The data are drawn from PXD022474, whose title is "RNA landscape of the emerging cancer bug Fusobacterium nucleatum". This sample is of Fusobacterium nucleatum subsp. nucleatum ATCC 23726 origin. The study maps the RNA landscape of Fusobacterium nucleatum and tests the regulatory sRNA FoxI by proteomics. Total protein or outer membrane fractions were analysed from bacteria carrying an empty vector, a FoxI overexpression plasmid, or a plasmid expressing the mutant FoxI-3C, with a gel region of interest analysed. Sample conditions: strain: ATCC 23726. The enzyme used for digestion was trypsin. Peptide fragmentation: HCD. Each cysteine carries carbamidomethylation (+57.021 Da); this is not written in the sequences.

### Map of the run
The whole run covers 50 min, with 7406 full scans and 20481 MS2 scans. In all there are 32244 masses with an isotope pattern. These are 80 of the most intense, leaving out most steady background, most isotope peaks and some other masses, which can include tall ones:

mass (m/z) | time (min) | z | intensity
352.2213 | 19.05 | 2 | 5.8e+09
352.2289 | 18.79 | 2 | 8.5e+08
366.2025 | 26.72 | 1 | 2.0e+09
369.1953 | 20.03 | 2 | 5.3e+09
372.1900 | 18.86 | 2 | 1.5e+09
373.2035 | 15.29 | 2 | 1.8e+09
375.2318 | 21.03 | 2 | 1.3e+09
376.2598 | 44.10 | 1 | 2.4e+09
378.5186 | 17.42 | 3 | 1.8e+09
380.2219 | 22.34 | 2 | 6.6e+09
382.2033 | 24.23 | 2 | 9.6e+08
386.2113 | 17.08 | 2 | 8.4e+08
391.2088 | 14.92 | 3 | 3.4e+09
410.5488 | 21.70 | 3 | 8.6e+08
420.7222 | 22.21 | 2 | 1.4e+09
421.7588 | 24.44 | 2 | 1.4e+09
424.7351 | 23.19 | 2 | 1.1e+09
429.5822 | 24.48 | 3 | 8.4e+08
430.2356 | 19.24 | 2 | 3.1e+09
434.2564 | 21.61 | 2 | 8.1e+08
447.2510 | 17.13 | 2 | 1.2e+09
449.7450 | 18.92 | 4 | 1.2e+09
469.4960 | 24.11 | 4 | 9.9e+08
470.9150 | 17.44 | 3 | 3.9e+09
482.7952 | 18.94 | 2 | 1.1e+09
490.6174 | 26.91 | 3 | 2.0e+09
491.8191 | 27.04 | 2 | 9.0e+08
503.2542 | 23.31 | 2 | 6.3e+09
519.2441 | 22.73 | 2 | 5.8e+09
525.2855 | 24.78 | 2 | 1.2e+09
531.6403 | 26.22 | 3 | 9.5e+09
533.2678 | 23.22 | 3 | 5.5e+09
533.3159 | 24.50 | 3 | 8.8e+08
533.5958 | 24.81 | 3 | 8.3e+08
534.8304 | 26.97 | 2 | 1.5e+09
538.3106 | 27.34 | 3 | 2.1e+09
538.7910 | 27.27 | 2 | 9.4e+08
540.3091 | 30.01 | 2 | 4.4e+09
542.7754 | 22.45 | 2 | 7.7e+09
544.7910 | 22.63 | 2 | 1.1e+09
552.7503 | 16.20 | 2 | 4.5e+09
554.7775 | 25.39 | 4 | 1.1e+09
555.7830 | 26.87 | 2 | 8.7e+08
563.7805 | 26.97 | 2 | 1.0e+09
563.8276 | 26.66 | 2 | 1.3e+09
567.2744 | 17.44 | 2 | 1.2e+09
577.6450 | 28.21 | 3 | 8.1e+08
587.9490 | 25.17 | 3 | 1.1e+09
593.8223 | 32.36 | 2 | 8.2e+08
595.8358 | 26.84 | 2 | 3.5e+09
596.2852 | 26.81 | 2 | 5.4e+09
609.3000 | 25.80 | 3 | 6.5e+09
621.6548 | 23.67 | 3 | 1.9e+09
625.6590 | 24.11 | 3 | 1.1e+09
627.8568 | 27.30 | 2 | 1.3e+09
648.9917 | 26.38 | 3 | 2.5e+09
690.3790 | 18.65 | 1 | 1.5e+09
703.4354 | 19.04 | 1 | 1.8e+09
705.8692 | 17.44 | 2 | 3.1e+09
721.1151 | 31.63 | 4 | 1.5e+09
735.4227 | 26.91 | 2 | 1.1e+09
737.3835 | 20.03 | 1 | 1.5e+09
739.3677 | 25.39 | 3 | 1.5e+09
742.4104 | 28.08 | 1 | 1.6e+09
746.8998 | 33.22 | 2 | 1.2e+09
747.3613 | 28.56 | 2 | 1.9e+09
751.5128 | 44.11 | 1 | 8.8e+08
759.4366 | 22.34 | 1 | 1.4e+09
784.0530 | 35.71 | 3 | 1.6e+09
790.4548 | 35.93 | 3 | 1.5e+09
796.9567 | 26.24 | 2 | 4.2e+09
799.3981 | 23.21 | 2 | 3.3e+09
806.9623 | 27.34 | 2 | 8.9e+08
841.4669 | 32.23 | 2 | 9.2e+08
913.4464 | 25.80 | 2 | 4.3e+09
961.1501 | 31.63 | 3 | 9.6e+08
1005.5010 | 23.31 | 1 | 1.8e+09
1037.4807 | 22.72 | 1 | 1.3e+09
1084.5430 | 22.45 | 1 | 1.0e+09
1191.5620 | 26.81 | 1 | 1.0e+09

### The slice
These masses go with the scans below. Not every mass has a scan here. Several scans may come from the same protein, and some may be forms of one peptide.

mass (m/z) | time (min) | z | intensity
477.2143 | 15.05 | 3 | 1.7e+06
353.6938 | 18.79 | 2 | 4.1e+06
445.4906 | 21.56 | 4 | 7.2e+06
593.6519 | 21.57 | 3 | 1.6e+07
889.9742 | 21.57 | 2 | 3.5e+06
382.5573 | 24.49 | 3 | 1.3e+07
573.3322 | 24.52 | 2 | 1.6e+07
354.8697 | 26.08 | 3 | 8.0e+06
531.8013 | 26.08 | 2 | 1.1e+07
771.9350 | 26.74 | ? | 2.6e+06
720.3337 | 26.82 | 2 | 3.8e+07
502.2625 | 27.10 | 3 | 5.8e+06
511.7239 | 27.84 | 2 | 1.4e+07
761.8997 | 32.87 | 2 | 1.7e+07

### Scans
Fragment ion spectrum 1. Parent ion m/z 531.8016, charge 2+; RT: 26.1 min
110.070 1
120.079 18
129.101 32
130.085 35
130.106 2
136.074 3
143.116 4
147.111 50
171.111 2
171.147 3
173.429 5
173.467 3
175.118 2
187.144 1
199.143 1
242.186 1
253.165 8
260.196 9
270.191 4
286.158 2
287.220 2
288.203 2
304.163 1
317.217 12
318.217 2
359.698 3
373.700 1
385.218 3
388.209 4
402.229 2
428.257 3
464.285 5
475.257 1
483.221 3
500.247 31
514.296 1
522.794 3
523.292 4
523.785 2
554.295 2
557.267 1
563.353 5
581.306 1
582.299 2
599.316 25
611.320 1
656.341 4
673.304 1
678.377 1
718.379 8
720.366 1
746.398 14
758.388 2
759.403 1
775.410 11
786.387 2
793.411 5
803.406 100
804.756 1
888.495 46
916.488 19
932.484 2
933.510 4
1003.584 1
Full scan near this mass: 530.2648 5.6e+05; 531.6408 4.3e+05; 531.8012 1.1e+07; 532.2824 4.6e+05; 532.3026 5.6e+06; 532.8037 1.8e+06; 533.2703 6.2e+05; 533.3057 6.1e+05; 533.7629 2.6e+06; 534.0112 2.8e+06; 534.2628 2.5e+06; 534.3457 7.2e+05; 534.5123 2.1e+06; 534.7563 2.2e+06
Putative peptide: IRDDVFGIK, high
Annotated peaks:
| m/z | ion |
|---|---|
| 147.111 | y1+ |
| 260.196 | y2+ |
| 317.217 | y3+ |
| 464.285 | y4+ |
| 563.353 | y5+ |
| 678.377 | y6+ |
| 793.411 | y7+ |
| 475.257 | y8++ |
| 270.191 | b2+ |
| 385.218 | b3+ |
| 500.247 | b4+ |
| 599.316 | b5+ |
| 373.700 | b6++ |
| 803.406 | b7+ |
| 916.488 | b8+ |
| 129.101 | y1-H2O+ |
| 130.085 | y1-NH3+ |
| 242.186 | y2-H2O+ |
| 932.484 | y8-NH3+ |
| 253.165 | b2-NH3+ |
| 483.221 | b4-NH3+ |
| 581.306 | b5-H2O+ |
| 786.387 | b7-NH3+ |
| 775.410 | a7+ |
| 888.495 | a8+ |
| 522.794 | precursor-H2O++ |
| 523.292 | precursor-NH3++ |
| 143.116 | int(GI-CO) |
| 171.111 | int(GI) |
| 304.163 | int(VFG) |
| 120.079 | F immonium |
| 130.106 | y1-H2O+ 13C |

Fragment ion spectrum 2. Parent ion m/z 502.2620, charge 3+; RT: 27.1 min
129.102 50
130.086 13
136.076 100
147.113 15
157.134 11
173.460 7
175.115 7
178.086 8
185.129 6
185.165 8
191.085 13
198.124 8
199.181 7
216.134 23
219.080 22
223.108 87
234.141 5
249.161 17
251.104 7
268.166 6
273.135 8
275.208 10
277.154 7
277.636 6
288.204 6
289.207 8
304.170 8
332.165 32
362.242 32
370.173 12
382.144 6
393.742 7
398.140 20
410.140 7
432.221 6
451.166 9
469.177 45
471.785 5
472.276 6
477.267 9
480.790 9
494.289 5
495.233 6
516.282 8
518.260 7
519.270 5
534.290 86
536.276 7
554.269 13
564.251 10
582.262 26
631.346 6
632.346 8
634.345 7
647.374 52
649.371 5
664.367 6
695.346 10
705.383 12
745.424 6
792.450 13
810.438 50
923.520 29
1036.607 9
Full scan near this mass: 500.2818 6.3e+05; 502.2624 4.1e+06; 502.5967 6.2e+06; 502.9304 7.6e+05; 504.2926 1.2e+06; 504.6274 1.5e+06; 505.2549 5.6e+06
Putative peptide: SYM[+15.9949]AIIYLGDSKK, high
Annotated peaks:
| m/z | ion |
|---|---|
| 147.113 | y1+ |
| 275.208 | y2+ |
| 362.242 | y3+ |
| 477.267 | y4+ |
| 534.290 | y5+ |
| 647.374 | y6+ |
| 810.438 | y7+ |
| 923.520 | y8+ |
| 1036.607 | y9+ |
| 251.104 | b2+ |
| 398.140 | b3+ |
| 469.177 | b4+ |
| 582.262 | b5+ |
| 695.346 | b6+ |
| 129.102 | y1-H2O+ |
| 130.086 | y1-NH3+ |
| 516.282 | y5-H2O+ |
| 451.166 | b4-H2O+ |
| 518.260 | b5-CH4SO+ |
| 564.251 | b5-H2O+ |
| 631.346 | b6-CH4SO+ |
| 223.108 | a2+ |
| 554.269 | a5+ |
| 157.134 | int(AI-CO) |
| 185.129 | int(AI) |
| 191.085 | int(M[+15.9949]A-CO) |
| 198.124 | int(SK-H2O) |
| 216.134 | int(SK) |
| 219.080 | int(M[+15.9949]A) |
| 249.161 | int(IY-CO) |
| 277.154 | int(IY) |
| 332.165 | int(M[+15.9949]AI) |
| 382.144 | int(YM[+15.9949]A) |
| 136.076 | Y immonium |

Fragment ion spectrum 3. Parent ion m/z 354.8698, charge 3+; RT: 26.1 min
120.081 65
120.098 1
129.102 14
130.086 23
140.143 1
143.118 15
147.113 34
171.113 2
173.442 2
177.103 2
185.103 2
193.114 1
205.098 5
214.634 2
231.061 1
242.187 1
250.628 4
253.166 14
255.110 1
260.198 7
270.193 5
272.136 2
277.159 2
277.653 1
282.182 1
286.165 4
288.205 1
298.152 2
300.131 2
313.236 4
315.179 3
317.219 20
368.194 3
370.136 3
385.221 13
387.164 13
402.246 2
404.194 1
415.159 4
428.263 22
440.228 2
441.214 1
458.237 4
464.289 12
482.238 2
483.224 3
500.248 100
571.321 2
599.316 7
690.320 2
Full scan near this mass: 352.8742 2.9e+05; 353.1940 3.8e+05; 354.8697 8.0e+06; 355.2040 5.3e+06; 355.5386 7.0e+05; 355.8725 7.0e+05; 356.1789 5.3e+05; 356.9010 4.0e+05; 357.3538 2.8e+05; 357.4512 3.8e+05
Same neutral mass as scan 1, at another charge and at about the same time. Shared peaks include that scan's b2+, b3+, b4+, b5+, y1+, y2+, y3+ and y4+.
Putative peptide: IRDDVFGIK, high
Annotated peaks:
| m/z | ion |
|---|---|
| 147.113 | y1+ |
| 260.198 | y2+ |
| 317.219 | y3+ |
| 464.289 | y4+ |
| 282.182 | y5++ |
| 270.193 | b2+ |
| 385.221 | b3+ |
| 193.114 | b3++ |
| 500.248 | b4+ |
| 250.628 | b4++ |
| 599.316 | b5+ |
| 129.102 | y1-H2O+ |
| 130.086 | y1-NH3+ |
| 242.187 | y2-H2O+ |
| 253.166 | b2-NH3+ |
| 368.194 | b3-NH3+ |
| 482.238 | b4-H2O+ |
| 483.224 | b4-NH3+ |
| 571.321 | a5+ |
| 143.118 | int(GI-CO) |
| 171.113 | int(GI) |
| 177.103 | int(FG-CO) |
| 205.098 | int(FG) |
| 231.061 | int(DD) |
| 272.136 | int(RD) |
| 387.164 | int(RDD) |
| 120.081 | F immonium |

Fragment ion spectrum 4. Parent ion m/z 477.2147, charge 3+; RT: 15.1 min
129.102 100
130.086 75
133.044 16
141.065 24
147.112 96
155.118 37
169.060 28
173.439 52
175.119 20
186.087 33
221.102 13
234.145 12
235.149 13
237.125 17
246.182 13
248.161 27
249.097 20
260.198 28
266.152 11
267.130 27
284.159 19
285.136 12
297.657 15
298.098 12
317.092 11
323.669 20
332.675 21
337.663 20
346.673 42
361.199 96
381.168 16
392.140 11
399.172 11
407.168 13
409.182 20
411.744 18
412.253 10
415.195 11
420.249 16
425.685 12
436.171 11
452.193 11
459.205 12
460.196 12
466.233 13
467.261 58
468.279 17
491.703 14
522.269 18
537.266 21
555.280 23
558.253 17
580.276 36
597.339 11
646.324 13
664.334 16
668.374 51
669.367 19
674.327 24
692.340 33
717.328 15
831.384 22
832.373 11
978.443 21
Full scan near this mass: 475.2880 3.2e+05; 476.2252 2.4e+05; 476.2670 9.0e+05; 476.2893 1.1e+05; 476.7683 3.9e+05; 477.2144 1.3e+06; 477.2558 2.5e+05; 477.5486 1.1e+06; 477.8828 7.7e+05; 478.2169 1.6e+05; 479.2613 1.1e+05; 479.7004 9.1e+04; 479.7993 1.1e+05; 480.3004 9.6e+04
Putative peptide: ANEHFNHCSSVK, high
Annotated peaks:
| m/z | ion |
|---|---|
| 147.112 | y1+ |
| 246.182 | y2+ |
| 420.249 | y4+ |
| 580.276 | y5+ |
| 717.328 | y6+ |
| 831.384 | y7+ |
| 978.443 | y8+ |
| 558.253 | y9++ |
| 186.087 | b2+ |
| 452.193 | b4+ |
| 425.685 | b7++ |
| 129.102 | y1-H2O+ |
| 130.086 | y1-NH3+ |
| 169.060 | b2-NH3+ |
| 298.098 | b3-NH3+ |
| 133.044 | C(cam) immonium |

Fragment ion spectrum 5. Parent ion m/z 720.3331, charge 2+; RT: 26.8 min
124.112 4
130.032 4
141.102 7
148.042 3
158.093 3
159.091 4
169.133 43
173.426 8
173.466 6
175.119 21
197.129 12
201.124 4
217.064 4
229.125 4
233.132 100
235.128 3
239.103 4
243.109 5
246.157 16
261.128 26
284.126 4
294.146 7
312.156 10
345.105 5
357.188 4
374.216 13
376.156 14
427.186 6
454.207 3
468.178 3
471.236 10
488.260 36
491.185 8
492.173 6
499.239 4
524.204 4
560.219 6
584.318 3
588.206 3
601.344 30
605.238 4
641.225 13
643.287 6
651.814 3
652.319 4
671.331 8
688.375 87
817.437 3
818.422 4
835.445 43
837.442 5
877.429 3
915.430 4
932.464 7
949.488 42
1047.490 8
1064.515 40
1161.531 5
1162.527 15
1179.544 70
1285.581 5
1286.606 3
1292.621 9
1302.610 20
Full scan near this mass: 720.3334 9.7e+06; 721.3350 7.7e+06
Putative peptide: M[+15.9949]LDDNFSLNQAR, high
Annotated peaks:
| m/z | ion |
|---|---|
| 175.119 | y1+ |
| 246.157 | y2+ |
| 374.216 | y3+ |
| 488.260 | y4+ |
| 601.344 | y5+ |
| 688.375 | y6+ |
| 835.445 | y7+ |
| 949.488 | y8+ |
| 1064.515 | y9+ |
| 1179.544 | y10+ |
| 1292.621 | y11+ |
| 261.128 | b2+ |
| 376.156 | b3+ |
| 491.185 | b4+ |
| 158.093 | y1-NH3+ |
| 357.188 | y3-NH3+ |
| 471.236 | y4-NH3+ |
| 584.318 | y5-NH3+ |
| 817.437 | y7-H2O+ |
| 818.422 | y7-NH3+ |
| 932.464 | y8-NH3+ |
| 1047.490 | y9-NH3+ |
| 1161.531 | y10-H2O+ |
| 1162.527 | y10-NH3+ |
| 197.129 | b2-CH4SO+ |
| 312.156 | b3-CH4SO+ |
| 427.186 | b4-CH4SO+ |
| 233.132 | a2+ |
| 201.124 | int(SL) |
| 243.109 | int(NQ) |
| 345.105 | int(DDN) |
| 492.173 | int(DDNF) |

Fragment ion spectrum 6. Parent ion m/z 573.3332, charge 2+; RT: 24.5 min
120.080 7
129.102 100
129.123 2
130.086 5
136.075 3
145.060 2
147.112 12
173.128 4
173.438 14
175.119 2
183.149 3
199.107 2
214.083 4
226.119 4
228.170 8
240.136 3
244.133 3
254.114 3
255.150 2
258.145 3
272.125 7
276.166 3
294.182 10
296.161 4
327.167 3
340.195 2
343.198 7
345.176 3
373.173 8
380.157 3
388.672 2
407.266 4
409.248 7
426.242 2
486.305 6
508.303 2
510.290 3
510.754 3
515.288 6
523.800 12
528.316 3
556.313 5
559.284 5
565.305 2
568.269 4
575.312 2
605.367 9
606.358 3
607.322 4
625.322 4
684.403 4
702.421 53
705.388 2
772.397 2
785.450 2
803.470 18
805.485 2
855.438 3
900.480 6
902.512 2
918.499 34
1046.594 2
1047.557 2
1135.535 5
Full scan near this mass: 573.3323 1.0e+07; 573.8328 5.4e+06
Putative peptide: VKDTPPTLFK, high
Annotated peaks:
| m/z | ion |
|---|---|
| 147.112 | y1+ |
| 294.182 | y2+ |
| 407.266 | y3+ |
| 605.367 | y5+ |
| 702.421 | y6+ |
| 803.470 | y7+ |
| 918.499 | y8+ |
| 1046.594 | y9+ |
| 523.800 | y9++ |
| 228.170 | b2+ |
| 343.198 | b3+ |
| 129.102 | y1-H2O+ |
| 130.086 | y1-NH3+ |
| 684.403 | y6-H2O+ |
| 785.450 | y7-H2O+ |
| 900.480 | y8-H2O+ |
| 515.288 | y9-NH3++ |
| 426.242 | b4-H2O+ |
| 199.107 | int(TP) |
| 296.161 | int(TPP) |
| 327.167 | int(KDT-H2O) |
| 345.176 | int(KDT) |
| 409.248 | int(PPTL) |
| 556.313 | int(PPTLF) |
| 120.080 | F immonium |

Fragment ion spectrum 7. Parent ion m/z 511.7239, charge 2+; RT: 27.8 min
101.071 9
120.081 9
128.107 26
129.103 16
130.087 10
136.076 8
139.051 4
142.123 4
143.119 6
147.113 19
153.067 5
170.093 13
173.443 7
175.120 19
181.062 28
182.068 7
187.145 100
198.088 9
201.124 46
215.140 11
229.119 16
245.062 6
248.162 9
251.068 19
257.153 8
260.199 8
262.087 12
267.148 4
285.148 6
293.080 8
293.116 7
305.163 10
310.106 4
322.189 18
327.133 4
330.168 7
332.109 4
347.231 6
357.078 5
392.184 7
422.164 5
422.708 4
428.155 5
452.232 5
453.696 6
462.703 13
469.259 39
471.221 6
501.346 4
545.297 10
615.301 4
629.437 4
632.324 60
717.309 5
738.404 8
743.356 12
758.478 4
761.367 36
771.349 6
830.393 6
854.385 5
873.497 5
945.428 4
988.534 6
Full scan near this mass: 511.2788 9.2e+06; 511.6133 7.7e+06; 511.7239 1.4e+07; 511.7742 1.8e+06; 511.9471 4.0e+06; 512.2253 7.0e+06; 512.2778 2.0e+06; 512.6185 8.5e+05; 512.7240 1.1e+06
Putative peptide: NM[+15.9949]EYFFR, high
Annotated peaks:
| m/z | ion |
|---|---|
| 175.120 | y1+ |
| 322.189 | y2+ |
| 469.259 | y3+ |
| 632.324 | y4+ |
| 761.367 | y5+ |
| 262.087 | b2+ |
| 305.163 | y2-NH3+ |
| 452.232 | y3-NH3+ |
| 615.301 | y4-NH3+ |
| 743.356 | y5-H2O+ |
| 198.088 | b2-CH4SO+ |
| 245.062 | b2-NH3+ |
| 327.133 | b3-CH4SO+ |
| 120.081 | F immonium |
| 136.076 | Y immonium |
Another precursor seems to contribute: TLDLTDDEKQILK, charge 3, m/z 511.28; its peaks: y1+ 147.113, b2+ 215.140, y2+ 260.199, b3+ 330.168, y4+ 501.346, y5+ 629.437, y6+ 758.478, y8+ 988.534

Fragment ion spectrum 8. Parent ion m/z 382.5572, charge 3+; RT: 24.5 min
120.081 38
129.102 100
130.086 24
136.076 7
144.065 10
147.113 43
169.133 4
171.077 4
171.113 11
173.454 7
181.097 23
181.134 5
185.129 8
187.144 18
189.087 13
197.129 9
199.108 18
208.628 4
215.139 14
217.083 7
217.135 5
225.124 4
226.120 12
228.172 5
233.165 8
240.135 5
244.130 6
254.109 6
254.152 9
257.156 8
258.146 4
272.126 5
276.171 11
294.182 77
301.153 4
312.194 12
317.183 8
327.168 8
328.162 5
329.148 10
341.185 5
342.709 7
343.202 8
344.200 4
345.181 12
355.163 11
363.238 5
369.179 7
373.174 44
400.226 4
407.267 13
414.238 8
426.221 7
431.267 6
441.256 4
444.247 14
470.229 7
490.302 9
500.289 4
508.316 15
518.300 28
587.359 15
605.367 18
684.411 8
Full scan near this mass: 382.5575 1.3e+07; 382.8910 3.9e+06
The same neutral mass as scan 6, at another charge and at about the same time. Shared peaks include that scan's b2+, b3+, y1+, y2+, y3+ and y5+.
Putative peptide: VKDTPPTLFK, high
Annotated peaks:
| m/z | ion |
|---|---|
| 147.113 | y1+ |
| 294.182 | y2+ |
| 407.267 | y3+ |
| 508.316 | y4+ |
| 605.367 | y5+ |
| 228.172 | b2+ |
| 343.202 | b3+ |
| 444.247 | b4+ |
| 129.102 | y1-H2O+ |
| 130.086 | y1-NH3+ |
| 276.171 | y2-H2O+ |
| 490.302 | y4-H2O+ |
| 587.359 | y5-H2O+ |
| 684.411 | y6-H2O+ |
| 342.709 | y6-H2O++ |
| 312.194 | int(PTL) |
| 327.168 | int(KDT-H2O) |
| 345.181 | int(KDT) |
| 120.081 | F immonium |

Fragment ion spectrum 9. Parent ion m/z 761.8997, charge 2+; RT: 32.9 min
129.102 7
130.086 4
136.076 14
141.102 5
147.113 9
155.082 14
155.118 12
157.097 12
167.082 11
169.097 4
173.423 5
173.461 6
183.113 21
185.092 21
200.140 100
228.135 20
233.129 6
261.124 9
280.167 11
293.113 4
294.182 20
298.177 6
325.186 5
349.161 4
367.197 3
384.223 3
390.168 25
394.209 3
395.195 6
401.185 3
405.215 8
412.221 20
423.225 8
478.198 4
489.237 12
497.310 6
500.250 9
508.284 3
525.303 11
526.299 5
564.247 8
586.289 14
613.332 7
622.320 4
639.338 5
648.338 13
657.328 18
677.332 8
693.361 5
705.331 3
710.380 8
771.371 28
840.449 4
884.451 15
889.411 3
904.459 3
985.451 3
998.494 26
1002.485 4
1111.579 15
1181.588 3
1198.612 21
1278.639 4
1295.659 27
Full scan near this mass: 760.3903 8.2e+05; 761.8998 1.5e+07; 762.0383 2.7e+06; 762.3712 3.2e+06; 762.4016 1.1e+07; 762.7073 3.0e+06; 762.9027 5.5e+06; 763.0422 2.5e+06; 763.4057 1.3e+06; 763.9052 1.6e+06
Putative peptide: NLPSLNINAYEFK, high
Annotated peaks:
| m/z | ion |
|---|---|
| 147.113 | y1+ |
| 294.182 | y2+ |
| 423.225 | y3+ |
| 586.289 | y4+ |
| 657.328 | y5+ |
| 771.371 | y6+ |
| 884.451 | y7+ |
| 998.494 | y8+ |
| 1111.579 | y9+ |
| 1198.612 | y10+ |
| 1295.659 | y11+ |
| 648.338 | y11++ |
| 228.135 | b2+ |
| 325.186 | b3+ |
| 412.221 | b4+ |
| 525.303 | b5+ |
| 129.102 | y1-H2O+ |
| 130.086 | y1-NH3+ |
| 405.215 | y3-H2O+ |
| 1181.588 | y10-NH3+ |
| 1278.639 | y11-NH3+ |
| 394.209 | b4-H2O+ |
| 395.195 | b4-NH3+ |
| 508.284 | b5-NH3+ |
| 622.320 | b6-NH3+ |
| 200.140 | a2+ |
| 384.223 | a4+ |
| 497.310 | a5+ |
| 157.097 | int(PS-CO) |
| 167.082 | int(PS-H2O) |
| 185.092 | int(PS) |
| 280.167 | int(LPS-H2O) |
| 293.113 | int(YE) |
| 298.177 | int(LPS) |
| 478.198 | int(NAYE) |
| 136.076 | Y immonium |

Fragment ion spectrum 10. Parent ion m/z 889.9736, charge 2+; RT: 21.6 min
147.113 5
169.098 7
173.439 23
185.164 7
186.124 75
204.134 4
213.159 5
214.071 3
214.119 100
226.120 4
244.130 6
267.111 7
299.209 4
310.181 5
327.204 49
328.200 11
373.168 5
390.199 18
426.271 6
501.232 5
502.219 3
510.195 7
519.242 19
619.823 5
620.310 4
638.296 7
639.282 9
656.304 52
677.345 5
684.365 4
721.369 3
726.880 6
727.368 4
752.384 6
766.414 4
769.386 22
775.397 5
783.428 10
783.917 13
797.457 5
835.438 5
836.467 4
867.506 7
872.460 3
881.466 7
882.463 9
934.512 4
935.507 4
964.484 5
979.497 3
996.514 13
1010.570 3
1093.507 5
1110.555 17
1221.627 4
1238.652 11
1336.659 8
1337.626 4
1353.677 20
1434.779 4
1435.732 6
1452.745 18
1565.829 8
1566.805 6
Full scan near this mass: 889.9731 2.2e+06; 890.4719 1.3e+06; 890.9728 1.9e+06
Putative peptide: NVIVDKNNIIHENEK, high
Annotated peaks:
| m/z | ion |
|---|---|
| 147.113 | y1+ |
| 390.199 | y3+ |
| 519.242 | y4+ |
| 656.304 | y5+ |
| 769.386 | y6+ |
| 882.463 | y7+ |
| 996.514 | y8+ |
| 1110.555 | y9+ |
| 1238.652 | y10+ |
| 619.823 | y10++ |
| 1353.677 | y11+ |
| 677.345 | y11++ |
| 1452.745 | y12+ |
| 726.880 | y12++ |
| 1565.829 | y13+ |
| 214.119 | b2+ |
| 327.204 | b3+ |
| 426.271 | b4+ |
| 783.428 | b7+ |
| 1010.570 | b9+ |
| 373.168 | y3-NH3+ |
| 501.232 | y4-H2O+ |
| 502.219 | y4-NH3+ |
| 638.296 | y5-H2O+ |
| 639.282 | y5-NH3+ |
| 979.497 | y8-NH3+ |
| 1221.627 | y10-NH3+ |
| 1336.659 | y11-NH3+ |
| 1435.732 | y12-NH3+ |
| 310.181 | b3-NH3+ |
| 766.414 | b7-NH3+ |
| 186.124 | a2+ |
| 299.209 | a3+ |
| 881.466 | precursor-NH3++ |
| 185.164 | int(VI-CO) |
| 213.159 | int(VI) |
| 244.130 | int(DK) |
| 267.111 | int(HE) |
| 510.195 | int(HENE) |

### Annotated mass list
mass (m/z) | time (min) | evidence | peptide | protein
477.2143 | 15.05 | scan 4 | ANEHFNHCSSVK | glgD
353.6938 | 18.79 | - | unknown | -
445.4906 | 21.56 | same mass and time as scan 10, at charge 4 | NVIVDKNNIIHENEK | glgD
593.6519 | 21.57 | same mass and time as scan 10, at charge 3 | NVIVDKNNIIHENEK | glgD
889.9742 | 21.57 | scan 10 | NVIVDKNNIIHENEK | glgD
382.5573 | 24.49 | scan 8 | VKDTPPTLFK | glgD
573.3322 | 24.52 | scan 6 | VKDTPPTLFK | glgD
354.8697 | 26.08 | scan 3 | IRDDVFGIK | glgD
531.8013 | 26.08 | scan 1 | IRDDVFGIK | glgD
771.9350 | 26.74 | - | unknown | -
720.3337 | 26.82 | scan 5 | M[+15.9949]LDDNFSLNQAR | glgD
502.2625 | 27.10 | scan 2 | SYM[+15.9949]AIIYLGDSKK | glgD
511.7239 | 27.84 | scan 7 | NM[+15.9949]EYFFR | glgD
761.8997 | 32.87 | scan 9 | NLPSLNINAYEFK | glgD

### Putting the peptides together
- Scans 1, 2, 3, 4, 5, 6, 7, 8, 9 and 10: 8 peptides of Glucose-1-phosphate adenylyltransferase, GlgD subunit (glgD, D5RDM0). These scans cover residues 4-16, 91-102, 106-112, 155-166, 223-235, 259-267, 276-285 and 341-355 of its 387 residues.